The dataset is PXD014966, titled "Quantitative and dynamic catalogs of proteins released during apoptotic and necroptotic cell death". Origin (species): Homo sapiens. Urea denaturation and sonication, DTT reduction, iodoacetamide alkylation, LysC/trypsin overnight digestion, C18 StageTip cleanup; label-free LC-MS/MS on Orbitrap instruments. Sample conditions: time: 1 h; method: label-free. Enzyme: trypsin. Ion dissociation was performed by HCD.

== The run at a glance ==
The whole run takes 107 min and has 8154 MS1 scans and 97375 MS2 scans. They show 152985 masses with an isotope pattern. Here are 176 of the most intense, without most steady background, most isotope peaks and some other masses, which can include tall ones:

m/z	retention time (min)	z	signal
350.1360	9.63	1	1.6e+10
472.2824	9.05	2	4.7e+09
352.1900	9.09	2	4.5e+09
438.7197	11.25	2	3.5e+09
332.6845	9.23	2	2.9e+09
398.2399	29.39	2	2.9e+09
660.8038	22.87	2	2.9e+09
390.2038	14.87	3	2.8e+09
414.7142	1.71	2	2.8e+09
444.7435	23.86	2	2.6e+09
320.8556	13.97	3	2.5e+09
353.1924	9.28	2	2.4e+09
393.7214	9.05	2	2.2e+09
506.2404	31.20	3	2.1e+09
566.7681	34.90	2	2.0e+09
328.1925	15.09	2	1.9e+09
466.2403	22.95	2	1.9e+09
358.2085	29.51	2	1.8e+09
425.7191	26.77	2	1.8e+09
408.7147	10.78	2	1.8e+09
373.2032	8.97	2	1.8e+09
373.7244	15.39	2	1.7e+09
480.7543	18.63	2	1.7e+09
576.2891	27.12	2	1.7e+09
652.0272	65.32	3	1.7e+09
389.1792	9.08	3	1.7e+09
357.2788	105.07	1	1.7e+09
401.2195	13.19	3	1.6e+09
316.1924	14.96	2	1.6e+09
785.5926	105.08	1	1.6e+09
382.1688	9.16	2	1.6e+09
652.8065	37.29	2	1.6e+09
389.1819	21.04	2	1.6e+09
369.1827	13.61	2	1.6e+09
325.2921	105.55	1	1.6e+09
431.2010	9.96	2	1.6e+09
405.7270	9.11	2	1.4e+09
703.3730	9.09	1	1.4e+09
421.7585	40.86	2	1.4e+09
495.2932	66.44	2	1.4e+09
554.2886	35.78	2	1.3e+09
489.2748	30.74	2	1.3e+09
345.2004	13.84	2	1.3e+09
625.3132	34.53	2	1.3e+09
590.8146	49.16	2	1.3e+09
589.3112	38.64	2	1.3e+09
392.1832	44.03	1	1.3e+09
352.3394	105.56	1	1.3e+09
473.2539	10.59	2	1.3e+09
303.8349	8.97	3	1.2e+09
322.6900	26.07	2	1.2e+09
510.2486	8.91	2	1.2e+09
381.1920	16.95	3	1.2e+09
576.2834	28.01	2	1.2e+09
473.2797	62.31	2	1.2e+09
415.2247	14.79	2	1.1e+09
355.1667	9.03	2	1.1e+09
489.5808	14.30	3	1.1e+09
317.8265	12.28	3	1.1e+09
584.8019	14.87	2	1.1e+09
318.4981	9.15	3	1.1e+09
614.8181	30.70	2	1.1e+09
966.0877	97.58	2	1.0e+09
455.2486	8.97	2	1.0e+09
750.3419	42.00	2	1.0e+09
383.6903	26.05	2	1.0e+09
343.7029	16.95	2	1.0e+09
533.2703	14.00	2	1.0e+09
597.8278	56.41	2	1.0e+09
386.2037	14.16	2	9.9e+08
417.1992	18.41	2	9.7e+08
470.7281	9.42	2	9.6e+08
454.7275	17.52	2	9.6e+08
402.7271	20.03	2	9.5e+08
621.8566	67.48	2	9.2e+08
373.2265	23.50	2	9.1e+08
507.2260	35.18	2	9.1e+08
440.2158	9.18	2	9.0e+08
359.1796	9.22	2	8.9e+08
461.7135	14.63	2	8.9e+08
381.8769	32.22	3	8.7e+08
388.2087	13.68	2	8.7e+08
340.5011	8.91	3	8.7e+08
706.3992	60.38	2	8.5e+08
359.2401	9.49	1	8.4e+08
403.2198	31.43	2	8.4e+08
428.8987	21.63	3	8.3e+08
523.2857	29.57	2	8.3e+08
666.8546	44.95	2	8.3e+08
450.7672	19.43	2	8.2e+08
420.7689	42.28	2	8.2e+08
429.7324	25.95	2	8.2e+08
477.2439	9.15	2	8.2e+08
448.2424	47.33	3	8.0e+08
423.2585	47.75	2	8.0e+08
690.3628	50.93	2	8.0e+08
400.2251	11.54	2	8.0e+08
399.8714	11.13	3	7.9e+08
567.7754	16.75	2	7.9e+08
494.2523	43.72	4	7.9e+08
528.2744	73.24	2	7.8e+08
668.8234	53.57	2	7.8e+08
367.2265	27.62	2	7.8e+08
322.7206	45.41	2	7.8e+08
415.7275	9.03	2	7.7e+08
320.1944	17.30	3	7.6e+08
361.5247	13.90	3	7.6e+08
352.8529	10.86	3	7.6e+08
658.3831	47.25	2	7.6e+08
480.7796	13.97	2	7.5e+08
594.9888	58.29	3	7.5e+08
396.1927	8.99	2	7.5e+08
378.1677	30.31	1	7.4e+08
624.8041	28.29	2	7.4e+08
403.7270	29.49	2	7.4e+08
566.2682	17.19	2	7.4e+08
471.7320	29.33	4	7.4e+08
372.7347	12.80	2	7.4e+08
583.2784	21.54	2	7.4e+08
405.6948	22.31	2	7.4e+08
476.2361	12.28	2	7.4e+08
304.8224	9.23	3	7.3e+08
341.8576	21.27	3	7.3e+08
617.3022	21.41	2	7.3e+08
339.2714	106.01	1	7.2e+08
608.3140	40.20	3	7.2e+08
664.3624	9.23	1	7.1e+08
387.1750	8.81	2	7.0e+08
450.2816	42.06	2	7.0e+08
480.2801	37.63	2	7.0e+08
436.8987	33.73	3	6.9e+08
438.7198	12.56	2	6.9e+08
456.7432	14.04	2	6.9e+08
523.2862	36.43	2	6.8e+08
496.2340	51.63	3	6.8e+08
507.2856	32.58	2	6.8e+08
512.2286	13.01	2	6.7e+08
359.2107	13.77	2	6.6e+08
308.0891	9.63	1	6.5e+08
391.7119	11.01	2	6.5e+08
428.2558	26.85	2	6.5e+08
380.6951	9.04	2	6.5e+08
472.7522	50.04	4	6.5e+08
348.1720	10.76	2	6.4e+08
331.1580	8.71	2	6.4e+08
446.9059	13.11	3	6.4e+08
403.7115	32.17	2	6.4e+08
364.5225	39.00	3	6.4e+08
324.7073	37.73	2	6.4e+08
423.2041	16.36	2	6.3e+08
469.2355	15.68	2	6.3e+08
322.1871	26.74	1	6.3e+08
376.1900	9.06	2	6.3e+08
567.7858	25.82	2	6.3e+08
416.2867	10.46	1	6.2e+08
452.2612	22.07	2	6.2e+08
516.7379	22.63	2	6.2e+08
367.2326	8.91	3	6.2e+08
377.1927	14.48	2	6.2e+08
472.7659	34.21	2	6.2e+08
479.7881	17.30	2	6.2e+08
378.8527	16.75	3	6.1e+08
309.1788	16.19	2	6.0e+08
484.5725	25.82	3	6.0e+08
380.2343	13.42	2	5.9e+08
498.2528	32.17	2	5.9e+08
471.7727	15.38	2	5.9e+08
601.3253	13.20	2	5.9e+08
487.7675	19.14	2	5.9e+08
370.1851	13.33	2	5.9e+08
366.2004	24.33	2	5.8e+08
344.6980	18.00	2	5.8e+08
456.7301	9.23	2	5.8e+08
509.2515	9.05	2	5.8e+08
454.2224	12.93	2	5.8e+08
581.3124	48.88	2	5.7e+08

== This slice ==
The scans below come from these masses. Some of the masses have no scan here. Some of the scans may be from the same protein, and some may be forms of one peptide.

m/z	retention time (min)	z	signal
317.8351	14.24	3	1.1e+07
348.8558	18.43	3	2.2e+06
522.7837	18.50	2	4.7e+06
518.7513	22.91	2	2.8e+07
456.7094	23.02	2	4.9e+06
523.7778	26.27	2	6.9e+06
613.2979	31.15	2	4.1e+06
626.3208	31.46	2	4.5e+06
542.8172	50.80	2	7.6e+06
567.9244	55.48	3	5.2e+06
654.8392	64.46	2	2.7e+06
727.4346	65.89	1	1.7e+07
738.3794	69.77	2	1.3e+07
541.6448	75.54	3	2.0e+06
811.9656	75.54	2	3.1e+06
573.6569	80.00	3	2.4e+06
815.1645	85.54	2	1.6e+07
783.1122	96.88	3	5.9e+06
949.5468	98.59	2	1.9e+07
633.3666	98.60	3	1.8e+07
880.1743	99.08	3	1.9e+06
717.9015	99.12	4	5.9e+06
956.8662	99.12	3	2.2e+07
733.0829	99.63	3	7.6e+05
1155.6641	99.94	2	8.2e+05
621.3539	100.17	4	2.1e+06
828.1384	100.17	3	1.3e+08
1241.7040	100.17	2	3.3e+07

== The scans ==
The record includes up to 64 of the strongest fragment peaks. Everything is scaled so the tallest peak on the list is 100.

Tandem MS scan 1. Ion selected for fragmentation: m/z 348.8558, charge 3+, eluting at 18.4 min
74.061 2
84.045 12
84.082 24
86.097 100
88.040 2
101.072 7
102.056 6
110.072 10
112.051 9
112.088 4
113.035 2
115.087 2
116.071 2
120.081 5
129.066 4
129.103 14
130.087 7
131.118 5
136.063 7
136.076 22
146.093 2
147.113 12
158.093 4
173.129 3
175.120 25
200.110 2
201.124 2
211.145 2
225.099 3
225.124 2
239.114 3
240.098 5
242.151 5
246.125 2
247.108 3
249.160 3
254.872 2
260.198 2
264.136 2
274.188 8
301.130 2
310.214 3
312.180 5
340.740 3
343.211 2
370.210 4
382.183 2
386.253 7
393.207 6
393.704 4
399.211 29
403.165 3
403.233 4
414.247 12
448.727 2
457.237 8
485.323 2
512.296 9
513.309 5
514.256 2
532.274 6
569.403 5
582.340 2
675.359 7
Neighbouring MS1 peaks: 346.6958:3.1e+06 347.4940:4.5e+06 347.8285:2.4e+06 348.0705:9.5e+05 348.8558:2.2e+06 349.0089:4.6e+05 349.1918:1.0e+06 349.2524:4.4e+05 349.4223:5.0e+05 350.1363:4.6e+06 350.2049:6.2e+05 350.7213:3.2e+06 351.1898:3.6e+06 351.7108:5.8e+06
Ion assignments:
- 175.120: y_1
- 312.180: y_2
- 399.211: y_3
- 200.110: y_3++
- 512.296: y_4
- 675.359: y_5
- 242.151: b_2
- 370.210: b_3
- 158.093: y_1-NH3
- 382.183: y_3-NH3
- 393.207: y_6-H2O++
- 393.704: y_6-NH3++
- 457.237: y_7-H2O++
- 225.124: b_2-NH3
- 173.129: internal IS-CO
- 201.124: internal IS
- 225.099: internal SH
- 84.045: Imm-Q-NH3
- 86.097: Imm-L/I
- 101.072: Imm-Q
- 110.072: Imm-H
- 112.088: Imm-R-NH3
- 136.076: Imm-Y
Proposed peptide: IQQYISHR - highly likely, 90%

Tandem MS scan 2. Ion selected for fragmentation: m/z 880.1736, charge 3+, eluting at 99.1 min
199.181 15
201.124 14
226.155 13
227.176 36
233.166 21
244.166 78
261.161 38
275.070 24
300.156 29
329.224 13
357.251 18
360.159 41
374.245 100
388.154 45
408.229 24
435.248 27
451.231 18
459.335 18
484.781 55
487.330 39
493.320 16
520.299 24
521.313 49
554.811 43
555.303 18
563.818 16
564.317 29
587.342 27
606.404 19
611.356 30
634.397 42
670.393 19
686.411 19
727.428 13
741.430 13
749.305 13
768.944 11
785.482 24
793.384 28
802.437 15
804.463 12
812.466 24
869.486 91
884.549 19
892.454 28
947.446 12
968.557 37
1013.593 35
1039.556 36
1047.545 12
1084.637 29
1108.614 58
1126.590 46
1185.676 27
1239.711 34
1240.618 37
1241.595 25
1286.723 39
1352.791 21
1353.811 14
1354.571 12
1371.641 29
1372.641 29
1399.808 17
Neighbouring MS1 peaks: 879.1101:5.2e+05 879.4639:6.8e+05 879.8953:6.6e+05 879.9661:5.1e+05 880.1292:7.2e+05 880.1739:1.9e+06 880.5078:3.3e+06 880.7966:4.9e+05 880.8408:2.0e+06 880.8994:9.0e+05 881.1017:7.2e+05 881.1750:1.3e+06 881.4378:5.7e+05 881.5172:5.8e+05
Ion assignments:
- 244.166: y_2
- 357.251: y_3
- 587.342: y_5
- 686.411: y_6
- 785.482: y_7
- 884.549: y_8
- 1013.593: y_9
- 1084.637: y_10
- 1185.676: y_11
- 1286.723: y_12
- 1399.808: y_13
- 670.393: b_6
- 741.430: b_7
- 812.466: b_8
- 869.486: b_9
- 435.248: b_9++
- 968.557: b_10
- 484.781: b_10++
- 520.299: b_11++
- 563.818: b_12++
- 1239.711: b_13
- 1352.791: b_14
- 727.428: b_15++
- 226.155: y_2-H2O
- 1108.614: b_12-H2O
- 554.811: b_12-H2O++
- 555.303: b_12-NH3++
- 611.356: b_13-H2O++
- 768.944: b_16-H2O++
- 804.463: b_17-H2O++
- 199.181: internal LL-CO
- 201.124: internal SL
- 227.176: internal LL
- 300.156: internal LDA
Proposed peptide: RTALLDAAGVASLLTTAEVVVTEIPK - almost certain, 99%

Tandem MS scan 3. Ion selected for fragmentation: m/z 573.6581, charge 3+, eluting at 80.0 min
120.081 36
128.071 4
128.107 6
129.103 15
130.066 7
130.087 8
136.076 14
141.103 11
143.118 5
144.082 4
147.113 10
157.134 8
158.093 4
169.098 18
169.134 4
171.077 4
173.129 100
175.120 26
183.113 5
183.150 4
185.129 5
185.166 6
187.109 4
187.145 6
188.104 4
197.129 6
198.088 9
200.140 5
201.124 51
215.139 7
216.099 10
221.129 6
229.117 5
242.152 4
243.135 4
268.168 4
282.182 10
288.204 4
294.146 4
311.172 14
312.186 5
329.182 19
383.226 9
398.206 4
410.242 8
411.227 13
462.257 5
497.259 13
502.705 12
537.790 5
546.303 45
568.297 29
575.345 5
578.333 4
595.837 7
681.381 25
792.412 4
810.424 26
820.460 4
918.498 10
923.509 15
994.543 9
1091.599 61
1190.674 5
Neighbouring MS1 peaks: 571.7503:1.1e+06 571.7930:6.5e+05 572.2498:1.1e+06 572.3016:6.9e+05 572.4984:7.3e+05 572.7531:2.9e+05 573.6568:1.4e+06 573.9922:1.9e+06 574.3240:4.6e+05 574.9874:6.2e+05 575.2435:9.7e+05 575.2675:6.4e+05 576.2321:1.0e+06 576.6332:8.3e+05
Ion assignments:
- 175.120: y_1
- 497.259: y_4
- 568.297: y_5
- 681.381: y_6
- 810.424: y_7
- 923.509: y_8
- 462.257: y_8++
- 994.543: y_9
- 1091.599: y_10
- 546.303: y_10++
- 1190.674: y_11
- 595.837: y_11++
- 201.124: b_2
- 329.182: b_3
- 158.093: y_1-NH3
- 792.412: y_7-H2O
- 537.790: y_10-NH3++
- 183.113: b_2-H2O
- 311.172: b_3-H2O
- 398.206: b_4-H2O
- 173.129: a_2
- 141.103: internal PA-CO
- 157.134: internal AL-CO
- 169.098: internal PA
- 169.134: internal VP-CO
- 185.129: internal AL
- 188.104: internal QS-CO
- 197.129: internal VP
- 198.088: internal QS-H2O
- 215.139: internal LE-CO
- 216.099: internal QS
- 242.152: internal IQ
- 243.135: internal LE
- 268.168: internal VPA
- 282.182: internal PAL
- 411.227: internal PALE
Proposed peptide: SIQSIVPALEIANAHR - almost certain, 99%

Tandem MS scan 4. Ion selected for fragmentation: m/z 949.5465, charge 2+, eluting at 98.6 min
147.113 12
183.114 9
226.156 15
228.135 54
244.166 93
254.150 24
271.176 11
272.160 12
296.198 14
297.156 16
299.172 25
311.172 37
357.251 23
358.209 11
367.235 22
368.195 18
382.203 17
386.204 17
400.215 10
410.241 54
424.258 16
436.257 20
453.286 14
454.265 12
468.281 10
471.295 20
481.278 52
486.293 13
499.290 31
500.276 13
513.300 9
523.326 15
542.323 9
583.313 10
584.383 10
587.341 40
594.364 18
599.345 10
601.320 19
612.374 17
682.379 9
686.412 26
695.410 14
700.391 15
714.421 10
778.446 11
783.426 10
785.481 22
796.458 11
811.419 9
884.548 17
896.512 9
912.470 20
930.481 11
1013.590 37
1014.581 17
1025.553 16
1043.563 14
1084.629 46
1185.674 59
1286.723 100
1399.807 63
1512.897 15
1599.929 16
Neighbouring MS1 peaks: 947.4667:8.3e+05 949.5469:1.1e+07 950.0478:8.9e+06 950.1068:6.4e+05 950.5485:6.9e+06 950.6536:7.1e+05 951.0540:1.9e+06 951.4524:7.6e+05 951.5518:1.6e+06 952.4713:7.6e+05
Against scan 2, this peptide measures about 740.42 Da lighter. The peaks in common include that scan's y_6, y_7, y_8, y_9, y_10, y_11, y_12 and y_13. Moved by the same mass: scan 2's b_10 to 228.135 (b_3 here), b_13 to 499.290 (b_6 here), b_14 to 612.374 (b_7 here).
Ion assignments:
- 147.113: y_1
- 244.166: y_2
- 357.251: y_3
- 486.293: y_4
- 587.341: y_5
- 686.412: y_6
- 785.481: y_7
- 884.548: y_8
- 1013.590: y_9
- 1084.629: y_10
- 1185.674: y_11
- 1286.723: y_12
- 1399.807: y_13
- 1512.897: y_14
- 1599.929: y_15
- 228.135: b_3
- 299.172: b_4
- 386.204: b_5
- 499.290: b_6
- 612.374: b_7
- 226.156: y_2-H2O
- 468.281: y_4-H2O
- 368.195: b_5-H2O
- 481.278: b_6-H2O
- 594.364: b_7-H2O
- 695.410: b_8-H2O
- 796.458: b_9-H2O
- 271.176: a_4
- 358.209: a_5
- 471.295: a_6
- 254.150: internal ASL-H2O
- 272.160: internal ASL
Proposed peptide: AGVASLLTTAEVVVTEIPK - almost certain, 99%

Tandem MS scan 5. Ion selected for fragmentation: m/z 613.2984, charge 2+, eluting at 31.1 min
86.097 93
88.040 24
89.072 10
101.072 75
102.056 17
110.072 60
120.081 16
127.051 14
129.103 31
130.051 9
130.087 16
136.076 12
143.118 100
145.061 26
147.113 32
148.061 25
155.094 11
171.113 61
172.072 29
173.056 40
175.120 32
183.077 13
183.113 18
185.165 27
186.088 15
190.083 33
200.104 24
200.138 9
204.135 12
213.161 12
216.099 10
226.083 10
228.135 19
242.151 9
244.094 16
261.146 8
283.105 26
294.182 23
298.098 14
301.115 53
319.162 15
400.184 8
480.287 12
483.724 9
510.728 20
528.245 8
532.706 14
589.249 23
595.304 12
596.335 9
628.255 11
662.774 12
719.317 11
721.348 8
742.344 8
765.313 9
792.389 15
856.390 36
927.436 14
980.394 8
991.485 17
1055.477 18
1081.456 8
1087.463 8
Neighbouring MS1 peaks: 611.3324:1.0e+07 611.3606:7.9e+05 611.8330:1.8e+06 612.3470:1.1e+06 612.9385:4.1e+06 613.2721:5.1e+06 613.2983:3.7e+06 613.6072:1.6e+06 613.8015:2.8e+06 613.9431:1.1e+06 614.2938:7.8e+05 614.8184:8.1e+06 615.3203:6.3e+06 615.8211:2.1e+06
Ion assignments:
- 147.113: y_1
- 294.182: y_2
- 480.287: y_4
- 595.304: y_5
- 742.344: y_6
- 856.390: y_7
- 1055.477: y_9
- 528.245: y_9++
- 171.113: b_2
- 242.151: b_3
- 129.103: y_1-H2O
- 130.087: y_1-NH3
- 792.389: y_7-CH4SO
- 483.724: y_8-H2O++
- 991.485: y_9-CH4SO
- 143.118: a_2
- 88.040: Imm-D
- 101.072: Imm-Q
- 120.081: Imm-F
Proposed peptide: AVAQNM(+15.99)DSVFK - almost certain, 99%
Further peaks fit a co-eluting peptide: DGQVINETSQHHDDLE (3+), giving y_1 148.061, b_2 173.056, y_2 261.146, b_3 301.115, b_4 400.184, y_5 628.255, y_6 765.313, y_9 1081.456

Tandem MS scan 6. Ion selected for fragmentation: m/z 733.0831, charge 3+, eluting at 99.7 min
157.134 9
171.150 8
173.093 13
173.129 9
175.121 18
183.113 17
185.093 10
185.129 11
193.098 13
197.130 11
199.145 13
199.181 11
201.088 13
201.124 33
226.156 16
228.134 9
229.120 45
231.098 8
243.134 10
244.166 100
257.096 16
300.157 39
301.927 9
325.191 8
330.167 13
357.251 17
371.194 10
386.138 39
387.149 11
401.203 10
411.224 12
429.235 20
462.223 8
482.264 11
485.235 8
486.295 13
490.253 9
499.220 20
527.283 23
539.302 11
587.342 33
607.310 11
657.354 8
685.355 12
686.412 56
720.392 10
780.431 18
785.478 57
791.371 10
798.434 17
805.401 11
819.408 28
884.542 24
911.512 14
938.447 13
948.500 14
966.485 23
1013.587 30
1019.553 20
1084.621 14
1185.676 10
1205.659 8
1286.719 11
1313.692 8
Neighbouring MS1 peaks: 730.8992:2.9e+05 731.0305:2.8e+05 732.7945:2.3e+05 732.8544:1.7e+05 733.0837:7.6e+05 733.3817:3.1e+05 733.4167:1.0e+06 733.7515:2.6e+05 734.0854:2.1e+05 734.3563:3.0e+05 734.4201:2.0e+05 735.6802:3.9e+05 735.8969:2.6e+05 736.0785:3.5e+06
Compared with scan 4, this peptide measures about 299.15 Da heavier. Shared peaks include scan 4's y_5, y_6, y_7, y_8, y_9, y_10, y_11 and y_12. Shifted by that mass: scan 4's b_3 to 527.283 (b_6 here), b_5 to 685.355 (b_8 here), b_6 to 798.434 (b_9 here), b_7 to 911.512 (b_10 here).
Ion assignments:
- 244.166: y_2
- 357.251: y_3
- 486.295: y_4
- 587.342: y_5
- 686.412: y_6
- 785.478: y_7
- 884.542: y_8
- 1013.587: y_9
- 1084.621: y_10
- 1185.676: y_11
- 1286.719: y_12
- 229.120: b_2
- 300.157: b_3
- 371.194: b_4
- 527.283: b_6
- 685.355: b_8
- 798.434: b_9
- 911.512: b_10
- 1313.692: b_14
- 226.156: y_2-H2O
- 780.431: b_9-H2O
- 201.124: a_2
- 657.354: a_8
- 171.150: internal VV-CO
- 173.093: internal TA
- 199.145: internal VV
- 201.088: internal AE
- 228.134: internal AGV
- 231.098: internal TE
- 243.134: internal EI
- 330.167: internal VTE
- 401.203: internal TAEV
- 429.235: internal VVTE
Proposed peptide: LDAAGVASLLTTAEVVVTEIPK - almost certain, 99%

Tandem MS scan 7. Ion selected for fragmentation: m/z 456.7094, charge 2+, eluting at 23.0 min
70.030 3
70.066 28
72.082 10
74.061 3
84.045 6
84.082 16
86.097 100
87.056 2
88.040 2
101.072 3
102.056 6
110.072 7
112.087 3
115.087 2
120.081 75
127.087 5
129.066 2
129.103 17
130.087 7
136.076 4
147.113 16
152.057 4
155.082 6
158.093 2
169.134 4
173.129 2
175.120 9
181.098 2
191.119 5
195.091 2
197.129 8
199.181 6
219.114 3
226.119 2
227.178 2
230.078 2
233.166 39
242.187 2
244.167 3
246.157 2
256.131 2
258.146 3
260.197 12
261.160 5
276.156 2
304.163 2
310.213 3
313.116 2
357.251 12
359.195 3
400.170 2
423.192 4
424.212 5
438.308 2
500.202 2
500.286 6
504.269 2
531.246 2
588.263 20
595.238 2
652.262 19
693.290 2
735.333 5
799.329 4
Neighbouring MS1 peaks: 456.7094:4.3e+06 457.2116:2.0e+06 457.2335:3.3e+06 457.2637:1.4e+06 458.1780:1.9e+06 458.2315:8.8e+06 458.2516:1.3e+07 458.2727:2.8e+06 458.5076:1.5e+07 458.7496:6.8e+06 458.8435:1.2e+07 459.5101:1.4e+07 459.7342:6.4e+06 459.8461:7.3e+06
Ion assignments:
- 147.113: y_1
- 276.156: y_2
- 423.192: y_3
- 595.238: y_5
- 652.262: y_6
- 799.329: y_7
- 400.170: y_7++
- 261.160: b_2
- 129.103: y_1-H2O
- 130.087: y_1-NH3
- 258.146: y_2-H2O
- 359.195: y_3-CH4SO
- 531.246: y_5-CH4SO
- 588.263: y_6-CH4SO
- 735.333: y_7-CH4SO
- 233.166: a_2
- 230.078: internal GGD
- 84.045: Imm-E-H2O
- 84.082: Imm-K-NH3
- 86.097: Imm-L/I
- 88.040: Imm-D
- 102.056: Imm-E
- 120.081: Imm-F
Proposed peptide: LFGGDM(+15.99)EK - almost certain, 99%

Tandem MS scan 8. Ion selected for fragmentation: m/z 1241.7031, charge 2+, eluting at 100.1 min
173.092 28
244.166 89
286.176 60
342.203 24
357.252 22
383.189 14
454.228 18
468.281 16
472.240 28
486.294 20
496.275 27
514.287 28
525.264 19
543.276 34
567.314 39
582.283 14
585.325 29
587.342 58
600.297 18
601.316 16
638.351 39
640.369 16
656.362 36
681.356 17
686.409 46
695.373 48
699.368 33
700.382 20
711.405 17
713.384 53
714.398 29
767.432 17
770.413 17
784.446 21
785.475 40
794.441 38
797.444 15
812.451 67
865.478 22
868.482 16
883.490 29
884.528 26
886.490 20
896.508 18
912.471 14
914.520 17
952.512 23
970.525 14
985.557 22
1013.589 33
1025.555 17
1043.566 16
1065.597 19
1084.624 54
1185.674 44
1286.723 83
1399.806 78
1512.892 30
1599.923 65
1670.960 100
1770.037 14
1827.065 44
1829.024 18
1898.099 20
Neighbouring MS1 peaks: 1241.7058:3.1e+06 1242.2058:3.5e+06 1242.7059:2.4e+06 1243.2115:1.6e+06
Relative to scan 2, the neutral mass is about 156.11 Da lighter. The peaks in common include that scan's y_5, y_6, y_7, y_9, y_10, y_11, y_12 and y_13. Moved by the same mass: that scan's b_6 to 514.287 (b_5 here), b_7 to 585.325 (b_6 here), b_8 to 656.362 (b_7 here), b_9 to 713.384 (b_8 here), b_10 to 812.451 (b_9 here).
Ion assignments:
- 244.166: y_2
- 357.252: y_3
- 486.294: y_4
- 587.342: y_5
- 686.409: y_6
- 785.475: y_7
- 1013.589: y_9
- 1084.624: y_10
- 1185.674: y_11
- 1286.723: y_12
- 1399.806: y_13
- 1512.892: y_14
- 1599.923: y_15
- 1670.960: y_16
- 1770.037: y_17
- 1827.065: y_18
- 1898.099: y_19
- 173.092: b_2
- 286.176: b_3
- 514.287: b_5
- 585.325: b_6
- 656.362: b_7
- 713.384: b_8
- 812.451: b_9
- 883.490: b_10
- 970.525: b_11
- 468.281: y_4-H2O
- 496.275: b_5-H2O
- 567.314: b_6-H2O
- 638.351: b_7-H2O
- 695.373: b_8-H2O
- 794.441: b_9-H2O
- 865.478: b_10-H2O
- 952.512: b_11-H2O
- 1065.597: b_12-H2O
- 342.203: internal LLD
Proposed peptide: TALLDAAGVASLLTTAEVVVTEIPK - almost certain, 98%

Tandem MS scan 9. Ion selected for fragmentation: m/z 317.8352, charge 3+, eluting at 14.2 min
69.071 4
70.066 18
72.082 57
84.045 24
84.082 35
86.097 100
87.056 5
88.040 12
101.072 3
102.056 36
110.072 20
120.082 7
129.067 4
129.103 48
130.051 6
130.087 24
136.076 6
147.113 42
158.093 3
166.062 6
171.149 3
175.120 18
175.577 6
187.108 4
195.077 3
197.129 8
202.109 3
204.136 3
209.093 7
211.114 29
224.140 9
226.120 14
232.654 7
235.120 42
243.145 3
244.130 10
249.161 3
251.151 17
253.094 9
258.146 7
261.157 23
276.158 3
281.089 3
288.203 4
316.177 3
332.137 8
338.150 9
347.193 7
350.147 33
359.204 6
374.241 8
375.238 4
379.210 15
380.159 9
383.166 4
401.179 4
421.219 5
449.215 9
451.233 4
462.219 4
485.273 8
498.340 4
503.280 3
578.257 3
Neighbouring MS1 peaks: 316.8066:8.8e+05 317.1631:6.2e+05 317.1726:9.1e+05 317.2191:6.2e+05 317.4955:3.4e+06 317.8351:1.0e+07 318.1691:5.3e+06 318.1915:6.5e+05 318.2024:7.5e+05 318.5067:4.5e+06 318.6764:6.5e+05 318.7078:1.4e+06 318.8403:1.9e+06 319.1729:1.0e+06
Ion assignments:
- 147.113: y_1
- 261.157: y_2
- 374.241: y_3
- 503.280: y_4
- 235.120: b_2
- 350.147: b_3
- 175.577: b_3++
- 449.215: b_4
- 578.257: b_5
- 129.103: y_1-H2O
- 130.087: y_1-NH3
- 243.145: y_2-H2O
- 244.130: y_2-NH3
- 485.273: y_4-H2O
- 332.137: b_3-H2O
- 421.219: a_4
- 253.094: internal HD
- 70.066: Imm-P
- 72.082: Imm-V
- 84.045: Imm-E-H2O
- 84.082: Imm-K-NH3
- 86.097: Imm-L/I
- 87.056: Imm-N
- 88.040: Imm-D
- 102.056: Imm-E
- 110.072: Imm-H
Proposed peptide: PHDVEINK - almost certain, 99%

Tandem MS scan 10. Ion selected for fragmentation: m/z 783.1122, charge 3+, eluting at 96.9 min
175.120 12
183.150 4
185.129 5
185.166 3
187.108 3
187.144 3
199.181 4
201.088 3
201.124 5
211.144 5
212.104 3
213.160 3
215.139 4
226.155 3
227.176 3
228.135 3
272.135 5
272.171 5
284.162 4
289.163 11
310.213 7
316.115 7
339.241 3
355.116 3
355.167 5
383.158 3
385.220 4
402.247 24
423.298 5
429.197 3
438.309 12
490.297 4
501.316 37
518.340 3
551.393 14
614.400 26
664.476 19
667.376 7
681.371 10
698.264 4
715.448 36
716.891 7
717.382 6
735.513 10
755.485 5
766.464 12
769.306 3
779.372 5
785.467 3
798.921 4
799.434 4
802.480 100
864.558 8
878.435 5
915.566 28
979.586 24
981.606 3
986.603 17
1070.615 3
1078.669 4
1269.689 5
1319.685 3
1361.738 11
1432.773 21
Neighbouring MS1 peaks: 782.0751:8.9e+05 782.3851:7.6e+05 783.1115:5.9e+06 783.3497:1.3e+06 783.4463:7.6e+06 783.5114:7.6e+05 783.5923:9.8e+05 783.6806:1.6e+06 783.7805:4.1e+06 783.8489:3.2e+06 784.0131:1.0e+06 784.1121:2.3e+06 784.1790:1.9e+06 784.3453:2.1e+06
Ion assignments:
- 175.120: y_1
- 289.163: y_2
- 402.247: y_3
- 501.316: y_4
- 614.400: y_5
- 715.448: y_6
- 802.480: y_7
- 915.566: y_8
- 986.603: y_9
- 1269.689: y_12
- 226.155: b_2
- 339.241: b_3
- 438.309: b_4
- 551.393: b_5
- 664.476: b_6
- 735.513: b_7
- 864.558: b_8
- 979.586: b_9
- 490.297: b_9++
- 1361.738: b_13
- 681.371: b_13++
- 1432.773: b_14
- 716.891: b_14++
- 272.135: y_2-NH3
- 385.220: y_3-NH3
- 211.144: b_4-NH3++
- 185.129: internal IA
- 185.166: internal LV-CO
- 187.144: internal TL-CO
- 199.181: internal II-CO
- 201.088: internal AE
- 201.124: internal LS
- 213.160: internal LV
- 215.139: internal TL
- 227.176: internal II
- 228.135: internal LN
- 310.213: internal PLV
- 316.115: internal AED
- 383.158: internal VD(-18.01)GE
- 423.298: internal PLVI
- 429.197: internal IAED
Proposed peptide: KPLVIIAEDVD(-18.01)GEALSTLVLNR - more likely than not, 70%; else KPLVIIAEDVDGE(-18.01)ALSTLVLNR - less likely, 15%
Positional isomers that this scan does not fully resolve.

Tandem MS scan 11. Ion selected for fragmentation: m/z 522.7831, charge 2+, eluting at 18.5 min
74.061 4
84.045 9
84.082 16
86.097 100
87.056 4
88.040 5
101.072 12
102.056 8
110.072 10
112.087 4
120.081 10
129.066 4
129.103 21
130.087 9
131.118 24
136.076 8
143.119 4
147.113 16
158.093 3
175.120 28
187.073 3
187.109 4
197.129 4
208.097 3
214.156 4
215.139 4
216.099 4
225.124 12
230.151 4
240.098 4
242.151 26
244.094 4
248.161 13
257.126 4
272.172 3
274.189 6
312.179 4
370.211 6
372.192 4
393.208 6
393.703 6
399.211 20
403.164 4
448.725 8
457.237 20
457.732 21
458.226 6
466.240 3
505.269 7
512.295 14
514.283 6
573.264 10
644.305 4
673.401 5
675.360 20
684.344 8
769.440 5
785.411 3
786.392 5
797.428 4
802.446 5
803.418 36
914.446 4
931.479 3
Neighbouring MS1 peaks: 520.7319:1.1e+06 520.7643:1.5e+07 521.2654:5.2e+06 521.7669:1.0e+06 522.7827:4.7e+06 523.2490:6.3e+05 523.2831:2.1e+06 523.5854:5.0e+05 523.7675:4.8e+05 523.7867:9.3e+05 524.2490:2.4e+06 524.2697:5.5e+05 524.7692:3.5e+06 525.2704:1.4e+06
Same neutral mass as scan 1, in a different charge state and at about the same time. Shared peaks include scan 1's b_2, b_3, y_1, y_2, y_3, y_4 and y_5.
Ion assignments:
- 175.120: y_1
- 312.179: y_2
- 399.211: y_3
- 512.295: y_4
- 675.360: y_5
- 803.418: y_6
- 931.479: y_7
- 466.240: y_7++
- 242.151: b_2
- 370.211: b_3
- 158.093: y_1-NH3
- 785.411: y_6-H2O
- 786.392: y_6-NH3
- 393.208: y_6-H2O++
- 393.703: y_6-NH3++
- 914.446: y_7-NH3
- 457.237: y_7-H2O++
- 457.732: y_7-NH3++
- 225.124: b_2-NH3
- 214.156: a_2
- 257.126: internal QQ
- 84.045: Imm-Q-NH3
- 86.097: Imm-L/I
- 101.072: Imm-Q
- 110.072: Imm-H
- 112.087: Imm-R-NH3
- 136.076: Imm-Y
Proposed peptide: IQQYISHR - almost certain, 99%

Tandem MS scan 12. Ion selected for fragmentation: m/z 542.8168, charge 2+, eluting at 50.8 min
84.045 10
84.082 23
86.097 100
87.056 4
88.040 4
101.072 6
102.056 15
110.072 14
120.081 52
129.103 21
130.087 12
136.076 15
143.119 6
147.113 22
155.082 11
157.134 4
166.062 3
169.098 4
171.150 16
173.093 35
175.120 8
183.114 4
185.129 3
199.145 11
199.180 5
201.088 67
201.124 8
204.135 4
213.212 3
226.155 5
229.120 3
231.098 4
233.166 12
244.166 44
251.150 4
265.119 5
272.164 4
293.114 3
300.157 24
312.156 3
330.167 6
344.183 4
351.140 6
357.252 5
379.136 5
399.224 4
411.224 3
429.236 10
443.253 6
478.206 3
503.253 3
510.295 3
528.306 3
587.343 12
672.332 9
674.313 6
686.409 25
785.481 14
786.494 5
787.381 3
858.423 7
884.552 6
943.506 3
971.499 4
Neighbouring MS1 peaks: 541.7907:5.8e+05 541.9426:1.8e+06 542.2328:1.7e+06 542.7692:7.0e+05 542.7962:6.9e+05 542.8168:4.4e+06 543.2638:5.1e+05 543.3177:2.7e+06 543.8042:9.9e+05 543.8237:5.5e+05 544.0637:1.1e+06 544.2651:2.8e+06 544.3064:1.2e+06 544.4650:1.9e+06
Against scan 4, the neutral mass is about 813.46 Da lighter. Shared peaks include scan 4's y_1, y_2, y_3, y_5, y_6, y_7 and y_8.
Ion assignments:
- 147.113: y_1
- 244.166: y_2
- 357.252: y_3
- 587.343: y_5
- 686.409: y_6
- 785.481: y_7
- 884.552: y_8
- 201.088: b_2
- 300.157: b_3
- 399.224: b_4
- 129.103: y_1-H2O
- 130.087: y_1-NH3
- 226.155: y_2-H2O
- 173.093: a_2
- 272.164: a_3
- 171.150: internal VV-CO
- 183.114: internal VT-H2O
- 199.145: internal VV
- 201.124: internal VT
- 229.120: internal EV
- 231.098: internal TE
- 312.156: internal VTE-H2O
- 330.167: internal VTE
- 344.183: internal TEI
- 429.236: internal VVTE
- 443.253: internal VTEI
- 84.045: Imm-E-H2O
- 84.082: Imm-K-NH3
- 86.097: Imm-L/I
- 102.056: Imm-E
Proposed peptide: AEVVVTEIPK - almost certain, 99%

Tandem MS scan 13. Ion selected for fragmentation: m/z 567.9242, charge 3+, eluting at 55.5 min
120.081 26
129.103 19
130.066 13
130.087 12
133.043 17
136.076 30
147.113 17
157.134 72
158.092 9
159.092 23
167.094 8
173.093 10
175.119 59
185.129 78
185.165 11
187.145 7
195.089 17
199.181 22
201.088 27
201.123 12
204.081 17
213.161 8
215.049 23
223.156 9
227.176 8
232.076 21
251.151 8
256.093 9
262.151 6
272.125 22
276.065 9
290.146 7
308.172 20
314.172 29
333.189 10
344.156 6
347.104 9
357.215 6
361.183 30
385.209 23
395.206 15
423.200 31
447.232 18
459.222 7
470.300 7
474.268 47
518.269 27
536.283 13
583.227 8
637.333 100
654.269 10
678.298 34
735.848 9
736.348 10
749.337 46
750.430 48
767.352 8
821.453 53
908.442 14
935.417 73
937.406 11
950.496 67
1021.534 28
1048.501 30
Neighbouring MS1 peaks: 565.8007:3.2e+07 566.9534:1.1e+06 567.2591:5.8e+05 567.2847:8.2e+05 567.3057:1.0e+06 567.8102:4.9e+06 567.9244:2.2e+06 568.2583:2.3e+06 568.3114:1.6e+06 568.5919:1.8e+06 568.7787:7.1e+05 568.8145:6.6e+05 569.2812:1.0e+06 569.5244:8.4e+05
Ion assignments:
- 175.119: y_1
- 262.151: y_2
- 333.189: y_3
- 447.232: y_4
- 518.269: y_5
- 678.298: y_6
- 749.337: y_7
- 935.417: y_8
- 1048.501: y_9
- 735.848: y_13++
- 232.076: b_2
- 347.104: b_3
- 654.269: b_6
- 767.352: b_7
- 158.092: y_1-NH3
- 204.081: a_2
- 308.172: internal LGH
- 344.156: internal ANAS
- 423.200: internal DLGH
- 133.043: Imm-C(cam)
- 159.092: Imm-W
- 736.348: y_13++ M+1
Proposed peptide: AC(+57.02)DLGHIWAC(+57.02)ANASR - almost certain, 99%
Further peaks fit a co-eluting peptide: LAEALYIADR (2+), giving b_2 185.129, y_2 290.146, b_3 314.172, y_3 361.183, b_4 385.209, y_4 474.268, y_5 637.333, y_7 821.453, y_8 950.496, y_9 1021.534

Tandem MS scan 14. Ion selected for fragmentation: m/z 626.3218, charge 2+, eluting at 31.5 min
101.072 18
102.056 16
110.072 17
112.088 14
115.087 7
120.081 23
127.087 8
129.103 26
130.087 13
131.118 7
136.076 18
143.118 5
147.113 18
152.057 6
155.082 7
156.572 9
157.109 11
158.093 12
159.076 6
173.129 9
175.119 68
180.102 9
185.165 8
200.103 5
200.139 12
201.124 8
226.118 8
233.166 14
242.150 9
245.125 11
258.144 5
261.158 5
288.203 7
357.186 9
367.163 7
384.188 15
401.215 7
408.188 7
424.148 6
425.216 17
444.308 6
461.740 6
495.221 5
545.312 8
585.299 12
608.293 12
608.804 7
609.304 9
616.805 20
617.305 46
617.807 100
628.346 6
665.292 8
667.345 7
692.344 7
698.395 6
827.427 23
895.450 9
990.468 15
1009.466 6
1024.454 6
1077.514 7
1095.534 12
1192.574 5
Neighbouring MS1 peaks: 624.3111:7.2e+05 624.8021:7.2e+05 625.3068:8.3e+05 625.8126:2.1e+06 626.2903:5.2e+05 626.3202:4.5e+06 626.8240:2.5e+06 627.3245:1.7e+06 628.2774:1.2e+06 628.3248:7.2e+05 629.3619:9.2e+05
Ion assignments:
- 175.119: y_1
- 425.216: y_3
- 667.345: y_5
- 895.450: y_7
- 1095.534: y_9
- 357.186: b_3
- 585.299: b_5
- 698.395: b_6
- 827.427: b_7
- 1077.514: b_9
- 157.109: y_1-H2O
- 158.093: y_1-NH3
- 245.125: y_2-NH3
- 408.188: y_3-NH3
- 617.305: p-H2O++
- 617.807: p-NH3++
- 102.056: Imm-E
- 112.088: Imm-R-NH3
- 136.076: Imm-Y
Proposed peptide: RAEVELEYSR - almost certain, 99%

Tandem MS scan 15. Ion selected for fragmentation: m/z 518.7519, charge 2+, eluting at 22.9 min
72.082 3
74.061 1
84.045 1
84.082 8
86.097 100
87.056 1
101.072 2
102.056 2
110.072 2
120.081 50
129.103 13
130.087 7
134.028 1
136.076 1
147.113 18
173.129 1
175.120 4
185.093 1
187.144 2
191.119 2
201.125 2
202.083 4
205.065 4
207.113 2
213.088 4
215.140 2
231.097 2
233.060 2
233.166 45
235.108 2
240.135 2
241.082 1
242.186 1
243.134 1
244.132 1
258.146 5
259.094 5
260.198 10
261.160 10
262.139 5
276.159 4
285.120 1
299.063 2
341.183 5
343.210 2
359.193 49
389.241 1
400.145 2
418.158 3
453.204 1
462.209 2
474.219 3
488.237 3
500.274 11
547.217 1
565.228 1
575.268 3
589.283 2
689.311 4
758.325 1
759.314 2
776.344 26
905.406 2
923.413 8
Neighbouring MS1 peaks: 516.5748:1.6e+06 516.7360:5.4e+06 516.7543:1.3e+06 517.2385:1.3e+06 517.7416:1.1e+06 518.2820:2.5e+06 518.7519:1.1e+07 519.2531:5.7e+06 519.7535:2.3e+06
Ion assignments:
- 147.113: y_1
- 262.139: y_2
- 359.193: y_3
- 474.219: y_4
- 575.268: y_5
- 689.311: y_6
- 776.344: y_7
- 923.413: y_8
- 462.209: y_8++
- 261.160: b_2
- 129.103: y_1-H2O
- 130.087: y_1-NH3
- 244.132: y_2-H2O
- 341.183: y_3-H2O
- 759.314: y_7-NH3
- 905.406: y_8-H2O
- 453.204: y_8-H2O++
- 233.166: a_2
- 185.093: internal DP-CO
- 202.083: internal SN
- 207.113: internal FS-CO
- 213.088: internal DP
- 235.108: internal FS
- 418.158: internal SNTD
- 74.061: Imm-T
- 84.082: Imm-K-NH3
- 86.097: Imm-L/I
- 87.056: Imm-N
- 120.081: Imm-F
Proposed peptide: IFSNTDPDK - almost certain, 99%

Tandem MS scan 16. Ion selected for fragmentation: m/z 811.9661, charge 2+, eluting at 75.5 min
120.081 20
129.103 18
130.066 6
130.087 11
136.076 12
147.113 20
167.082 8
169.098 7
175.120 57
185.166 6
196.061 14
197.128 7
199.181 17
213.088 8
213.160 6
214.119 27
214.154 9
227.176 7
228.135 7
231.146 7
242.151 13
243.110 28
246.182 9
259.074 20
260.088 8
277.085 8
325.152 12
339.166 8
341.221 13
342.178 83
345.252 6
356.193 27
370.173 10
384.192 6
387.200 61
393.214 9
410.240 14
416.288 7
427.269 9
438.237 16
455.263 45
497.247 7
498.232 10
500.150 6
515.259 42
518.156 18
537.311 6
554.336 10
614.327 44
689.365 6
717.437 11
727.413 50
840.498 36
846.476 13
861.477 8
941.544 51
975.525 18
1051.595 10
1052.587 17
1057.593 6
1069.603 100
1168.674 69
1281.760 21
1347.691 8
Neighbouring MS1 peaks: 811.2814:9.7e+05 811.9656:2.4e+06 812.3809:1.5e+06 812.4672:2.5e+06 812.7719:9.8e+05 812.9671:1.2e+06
Ion assignments:
- 175.120: y_1
- 387.200: y_3
- 515.259: y_4
- 614.327: y_5
- 727.413: y_6
- 840.498: y_7
- 941.544: y_8
- 1069.603: y_9
- 1168.674: y_10
- 1281.760: y_11
- 214.119: b_2
- 342.178: b_3
- 455.263: b_4
- 554.336: b_5
- 370.173: y_3-NH3
- 497.247: y_4-H2O
- 498.232: y_4-NH3
- 1051.595: y_9-H2O
- 1052.587: y_9-NH3
- 325.152: b_3-NH3
- 438.237: b_4-NH3
- 427.269: a_4
- 185.166: internal LV-CO
- 199.181: internal LI-CO
- 213.088: internal PD
- 213.160: internal LV
- 214.154: internal QL-CO
- 227.176: internal LI
- 228.135: internal VQ
- 242.151: internal QL
- 243.110: internal NQ
- 341.221: internal QLV
- 356.193: internal NQL
Proposed peptide: VNQLVQTLIVQPDR - almost certain, 99%

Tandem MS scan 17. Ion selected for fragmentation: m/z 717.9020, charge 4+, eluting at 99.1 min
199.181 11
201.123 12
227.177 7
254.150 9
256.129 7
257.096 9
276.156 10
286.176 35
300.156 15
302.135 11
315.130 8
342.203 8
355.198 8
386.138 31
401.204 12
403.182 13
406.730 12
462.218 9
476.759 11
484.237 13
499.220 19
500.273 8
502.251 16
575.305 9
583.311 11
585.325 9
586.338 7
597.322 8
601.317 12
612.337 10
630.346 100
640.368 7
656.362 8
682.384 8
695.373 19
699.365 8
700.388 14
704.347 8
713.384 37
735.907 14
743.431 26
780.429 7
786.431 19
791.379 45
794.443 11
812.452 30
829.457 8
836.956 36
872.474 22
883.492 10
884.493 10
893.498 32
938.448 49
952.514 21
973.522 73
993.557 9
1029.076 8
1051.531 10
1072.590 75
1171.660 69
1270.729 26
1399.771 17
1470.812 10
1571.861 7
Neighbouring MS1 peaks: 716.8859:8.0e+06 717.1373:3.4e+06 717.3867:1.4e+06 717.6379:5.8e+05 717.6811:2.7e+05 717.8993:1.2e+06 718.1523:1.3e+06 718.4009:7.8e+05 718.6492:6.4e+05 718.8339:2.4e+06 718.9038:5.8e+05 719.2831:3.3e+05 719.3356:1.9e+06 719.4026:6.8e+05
Against scan 8, the neutral mass is about 386.19 Da heavier. Shared peaks include that scan's b_3, b_6, b_7, b_8, b_9 and b_10. Moved by the same mass: scan 8's y_2 to 630.346 (y_5 here), y_3 to 743.431 (y_6 here), y_4 to 872.474 (y_7 here), y_5 to 973.522 (y_8 here), y_6 to 1072.590 (y_9 here).
Ion assignments:
- 276.156: y_2
- 630.346: y_5
- 743.431: y_6
- 872.474: y_7
- 973.522: y_8
- 1072.590: y_9
- 1171.660: y_10
- 586.338: y_10++
- 1270.729: y_11
- 1399.771: y_12
- 700.388: y_12++
- 1470.812: y_13
- 735.907: y_13++
- 1571.861: y_14
- 786.431: y_14++
- 836.956: y_15++
- 893.498: y_16++
- 993.557: y_18++
- 1029.076: y_19++
- 286.176: b_3
- 585.325: b_6
- 656.362: b_7
- 713.384: b_8
- 812.452: b_9
- 883.492: b_10
- 612.337: y_5-H2O
- 884.493: y_16-H2O++
- 695.373: b_8-H2O
- 794.443: b_9-H2O
- 952.514: b_11-H2O
- 199.181: internal LL-CO
- 201.123: internal SL
- 227.177: internal LL
- 300.156: internal LDA
- 302.135: internal TAE
- 315.130: internal DAAG
- 342.203: internal LLD
- 355.198: internal PKE
- 401.204: internal TAEV
- 403.182: internal TTAE
Proposed peptide: TALLDAAGVASLLTTAEVVVTEIPKEEK - almost certain, 99%

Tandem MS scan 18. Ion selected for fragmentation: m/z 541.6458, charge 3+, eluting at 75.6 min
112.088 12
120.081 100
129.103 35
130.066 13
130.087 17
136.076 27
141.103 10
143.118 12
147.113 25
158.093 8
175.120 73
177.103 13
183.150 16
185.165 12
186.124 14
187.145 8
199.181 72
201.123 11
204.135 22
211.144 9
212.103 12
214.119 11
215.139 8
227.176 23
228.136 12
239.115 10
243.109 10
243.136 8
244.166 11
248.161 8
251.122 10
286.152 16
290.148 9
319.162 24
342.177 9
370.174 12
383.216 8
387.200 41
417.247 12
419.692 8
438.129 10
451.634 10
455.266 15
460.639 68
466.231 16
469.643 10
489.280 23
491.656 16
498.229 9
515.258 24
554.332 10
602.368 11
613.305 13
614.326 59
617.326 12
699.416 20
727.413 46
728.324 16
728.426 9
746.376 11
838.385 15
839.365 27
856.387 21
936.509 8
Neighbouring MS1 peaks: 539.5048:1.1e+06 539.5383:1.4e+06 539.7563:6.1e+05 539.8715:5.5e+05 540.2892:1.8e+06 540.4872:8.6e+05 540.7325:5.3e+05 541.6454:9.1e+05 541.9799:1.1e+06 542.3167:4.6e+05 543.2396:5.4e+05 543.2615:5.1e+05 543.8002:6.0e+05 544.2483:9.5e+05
The same neutral mass as scan 16, at another charge and at about the same time. The peaks in common include scan 16's b_3, b_4, b_5, y_1, y_3, y_4, y_5 and y_6.
Ion assignments:
- 175.120: y_1
- 290.148: y_2
- 387.200: y_3
- 515.258: y_4
- 614.326: y_5
- 727.413: y_6
- 214.119: b_2
- 342.177: b_3
- 455.266: b_4
- 554.332: b_5
- 158.093: y_1-NH3
- 370.174: y_3-NH3
- 498.229: y_4-NH3
- 186.124: a_2
- 112.088: Imm-R-NH3
Proposed peptide: VNQLVQTLIVQPDR - almost certain, 99%

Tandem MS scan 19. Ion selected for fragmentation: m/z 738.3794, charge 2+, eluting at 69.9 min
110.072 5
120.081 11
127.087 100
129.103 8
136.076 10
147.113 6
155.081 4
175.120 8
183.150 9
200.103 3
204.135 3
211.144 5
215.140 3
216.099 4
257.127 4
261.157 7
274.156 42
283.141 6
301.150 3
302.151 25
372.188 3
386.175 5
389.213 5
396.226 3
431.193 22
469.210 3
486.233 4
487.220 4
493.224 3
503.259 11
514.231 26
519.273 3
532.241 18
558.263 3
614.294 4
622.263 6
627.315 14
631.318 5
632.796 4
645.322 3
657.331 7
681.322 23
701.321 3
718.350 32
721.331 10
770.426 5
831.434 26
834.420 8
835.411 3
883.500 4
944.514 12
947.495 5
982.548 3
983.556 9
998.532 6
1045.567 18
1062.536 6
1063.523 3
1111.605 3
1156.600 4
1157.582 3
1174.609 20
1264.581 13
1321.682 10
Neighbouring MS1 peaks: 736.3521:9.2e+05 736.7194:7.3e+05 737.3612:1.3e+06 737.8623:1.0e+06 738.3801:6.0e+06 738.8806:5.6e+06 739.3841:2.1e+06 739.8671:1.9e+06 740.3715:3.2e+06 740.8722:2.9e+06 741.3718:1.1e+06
Ion assignments:
- 175.120: y_1
- 493.224: y_4
- 622.263: y_5
- 721.331: y_6
- 834.420: y_7
- 947.495: y_8
- 1062.536: y_9
- 200.103: b_3
- 301.150: b_4
- 983.556: b_10
- 558.263: y_5-CH4SO
- 657.331: y_6-CH4SO
- 883.500: y_8-CH4SO
- 998.532: y_9-CH4SO
- 1157.582: y_10-H2O
- 283.141: b_4-H2O
- 396.226: b_5-H2O
Proposed peptide: AGATLDLLVENM(+15.99)GR - highly likely, 90%

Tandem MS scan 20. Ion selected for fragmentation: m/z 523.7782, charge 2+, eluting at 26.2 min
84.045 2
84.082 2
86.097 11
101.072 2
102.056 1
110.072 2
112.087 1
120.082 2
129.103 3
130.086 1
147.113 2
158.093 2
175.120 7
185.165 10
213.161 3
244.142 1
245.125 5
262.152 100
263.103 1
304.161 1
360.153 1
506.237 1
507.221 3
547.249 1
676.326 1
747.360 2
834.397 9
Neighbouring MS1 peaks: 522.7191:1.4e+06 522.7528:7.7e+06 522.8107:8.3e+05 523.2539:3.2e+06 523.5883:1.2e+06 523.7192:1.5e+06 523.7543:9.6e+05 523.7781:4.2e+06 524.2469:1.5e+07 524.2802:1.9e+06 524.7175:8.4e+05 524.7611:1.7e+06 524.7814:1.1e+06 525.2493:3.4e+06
Ion assignments:
- 175.120: y_1
- 547.249: y_4
- 747.360: y_6
- 834.397: y_7
- 213.161: b_2
- 158.093: y_1-NH3
- 185.165: a_2
- 84.045: Imm-E-H2O
- 86.097: Imm-L/I
- 101.072: Imm-Q
- 102.056: Imm-E
- 112.087: Imm-R-NH3
Proposed peptide: VISSLQEDR - almost certain, 98%

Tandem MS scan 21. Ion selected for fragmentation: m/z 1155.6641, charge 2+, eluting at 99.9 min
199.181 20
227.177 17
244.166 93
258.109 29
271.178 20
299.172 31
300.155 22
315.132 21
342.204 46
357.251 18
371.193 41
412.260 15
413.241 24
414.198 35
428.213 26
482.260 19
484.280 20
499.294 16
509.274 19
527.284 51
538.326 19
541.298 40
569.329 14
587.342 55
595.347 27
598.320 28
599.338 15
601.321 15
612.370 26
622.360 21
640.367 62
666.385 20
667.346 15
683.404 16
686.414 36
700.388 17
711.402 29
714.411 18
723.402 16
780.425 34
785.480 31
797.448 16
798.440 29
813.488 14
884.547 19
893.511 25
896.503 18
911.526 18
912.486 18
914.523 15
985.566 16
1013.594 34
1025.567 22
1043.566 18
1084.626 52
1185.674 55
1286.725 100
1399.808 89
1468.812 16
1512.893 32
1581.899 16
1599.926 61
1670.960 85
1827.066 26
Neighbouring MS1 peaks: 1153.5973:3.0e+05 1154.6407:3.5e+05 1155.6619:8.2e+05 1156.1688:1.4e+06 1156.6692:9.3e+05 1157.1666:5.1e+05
Relative to scan 6, this peptide measures about 113.09 Da heavier. Recurring here: scan 6's y_5, y_6, y_7, y_8, y_9, y_10, y_11 and y_12. Moved by the same mass: that scan's b_2 to 342.204 (b_3 here), b_3 to 413.241 (b_4 here), b_4 to 484.280 (b_5 here), b_6 to 640.367 (b_7 here), b_8 to 798.440 (b_9 here).
Ion assignments:
- 244.166: y_2
- 357.251: y_3
- 587.342: y_5
- 686.414: y_6
- 785.480: y_7
- 884.547: y_8
- 1013.594: y_9
- 1084.626: y_10
- 1185.674: y_11
- 1286.725: y_12
- 1399.808: y_13
- 1512.893: y_14
- 1599.926: y_15
- 1670.960: y_16
- 1827.066: y_18
- 227.177: b_2
- 342.204: b_3
- 413.241: b_4
- 484.280: b_5
- 541.298: b_6
- 640.367: b_7
- 711.402: b_8
- 798.440: b_9
- 911.526: b_10
- 569.329: y_5-H2O
- 1581.899: y_15-H2O
- 622.360: b_7-H2O
- 780.425: b_9-H2O
- 893.511: b_10-H2O
- 199.181: a_2
- 612.370: a_7
- 258.109: internal DAA
- 299.172: internal AAGV
- 300.155: internal LDA
- 315.132: internal DAAG
- 371.193: internal LDAA
Proposed peptide: LLDAAGVASLLTTAEVVVTEIPK - almost certain, 99%

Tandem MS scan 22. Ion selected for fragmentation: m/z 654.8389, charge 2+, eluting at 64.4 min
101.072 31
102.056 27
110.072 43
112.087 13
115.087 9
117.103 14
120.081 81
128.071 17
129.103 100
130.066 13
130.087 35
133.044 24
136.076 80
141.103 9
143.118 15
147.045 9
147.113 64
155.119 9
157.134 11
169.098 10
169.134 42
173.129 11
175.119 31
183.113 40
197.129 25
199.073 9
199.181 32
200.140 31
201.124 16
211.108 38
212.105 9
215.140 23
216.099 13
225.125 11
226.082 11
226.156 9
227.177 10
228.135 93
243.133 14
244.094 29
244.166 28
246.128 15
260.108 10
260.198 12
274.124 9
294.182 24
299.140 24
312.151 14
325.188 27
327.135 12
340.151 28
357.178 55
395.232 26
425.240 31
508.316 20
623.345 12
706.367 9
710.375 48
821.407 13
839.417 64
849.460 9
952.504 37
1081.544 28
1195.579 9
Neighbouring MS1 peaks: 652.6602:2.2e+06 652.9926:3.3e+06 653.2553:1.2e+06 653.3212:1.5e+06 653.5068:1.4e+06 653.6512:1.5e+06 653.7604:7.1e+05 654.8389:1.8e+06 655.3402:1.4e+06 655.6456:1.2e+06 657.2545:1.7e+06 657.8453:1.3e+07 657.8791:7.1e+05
Ion assignments:
- 147.113: y_1
- 294.182: y_2
- 395.232: y_3
- 508.316: y_4
- 623.345: y_5
- 710.375: y_6
- 839.417: y_7
- 952.504: y_8
- 1081.544: y_9
- 1195.579: y_10
- 228.135: b_2
- 357.178: b_3
- 129.103: y_1-H2O
- 130.087: y_1-NH3
- 821.407: y_7-H2O
- 211.108: b_2-NH3
- 340.151: b_3-NH3
- 200.140: a_2
- 197.129: internal LT-H2O
- 215.140: internal LT
- 216.099: internal NE-CO
- 225.125: internal EL-H2O
- 226.082: internal NE-H2O
- 243.133: internal EL
- 244.094: internal NE
- 102.056: Imm-E
- 120.081: Imm-F
Proposed peptide: LNELESDLTFK - almost certain, 99%

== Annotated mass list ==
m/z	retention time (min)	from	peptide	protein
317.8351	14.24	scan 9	PHDVEINK	VAPB
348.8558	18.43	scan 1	IQQYISHR	LACTB2
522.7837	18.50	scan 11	IQQYISHR	LACTB2
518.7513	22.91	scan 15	IFSNTDPDK	LACTB2
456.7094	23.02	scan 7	LFGGDM(+15.99)EK	ARHGAP4
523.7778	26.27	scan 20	VISSLQEDR	FCGR1A (or a close relative)
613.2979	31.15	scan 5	AVAQNM(+15.99)DSVFK	ARHGAP4
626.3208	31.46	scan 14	RAEVELEYSR	ARHGAP4
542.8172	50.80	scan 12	AEVVVTEIPK	HSPD1
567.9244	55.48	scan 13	AC(+57.02)DLGHIWAC(+57.02)ANASR	COA7
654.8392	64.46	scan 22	LNELESDLTFK	PDXDC1
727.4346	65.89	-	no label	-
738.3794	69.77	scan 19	AGATLDLLVENM(+15.99)GR	GLB1
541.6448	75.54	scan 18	VNQLVQTLIVQPDR	ARHGAP4
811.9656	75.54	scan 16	VNQLVQTLIVQPDR	ARHGAP4
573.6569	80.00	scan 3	SIQSIVPALEIANAHR	HSPD1
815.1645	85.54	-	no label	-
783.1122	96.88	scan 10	KPLVIIAEDVD(-18.01)GEALSTLVLNR (site uncertain)	HSPD1
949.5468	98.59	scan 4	AGVASLLTTAEVVVTEIPK	HSPD1
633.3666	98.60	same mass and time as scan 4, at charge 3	AGVASLLTTAEVVVTEIPK	HSPD1
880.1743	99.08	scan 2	RTALLDAAGVASLLTTAEVVVTEIPK	HSPD1
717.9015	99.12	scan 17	TALLDAAGVASLLTTAEVVVTEIPKEEK	HSPD1
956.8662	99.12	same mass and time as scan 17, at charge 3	TALLDAAGVASLLTTAEVVVTEIPKEEK	HSPD1
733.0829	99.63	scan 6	LDAAGVASLLTTAEVVVTEIPK	HSPD1
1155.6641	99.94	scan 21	LLDAAGVASLLTTAEVVVTEIPK	HSPD1
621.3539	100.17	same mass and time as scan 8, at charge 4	TALLDAAGVASLLTTAEVVVTEIPK	HSPD1
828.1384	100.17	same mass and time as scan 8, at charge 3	TALLDAAGVASLLTTAEVVVTEIPK	HSPD1
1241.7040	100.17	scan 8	TALLDAAGVASLLTTAEVVVTEIPK	HSPD1

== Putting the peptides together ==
- Scans 1, 11 and 15: 2 peptides of Endoribonuclease LACTB2 (LACTB2, Q53H82). These scans cover residues 210-217 and 274-282 of its 288 residues.
- Scans 2, 3, 4, 6, 8, 10, 12, 17 and 21: 9 peptides of 60 kDa heat shock protein, mitochondrial (HSPD1, P10809). These scans cover residues 253-290 and 526-554 of its 573 residues.
- Scans 5, 7, 14, 16 and 18: 4 peptides of Rho GTPase-activating protein 4 (ARHGAP4, P98171). These scans cover residues 56-65, 504-511, 680-693 and 870-880 of its 946 residues.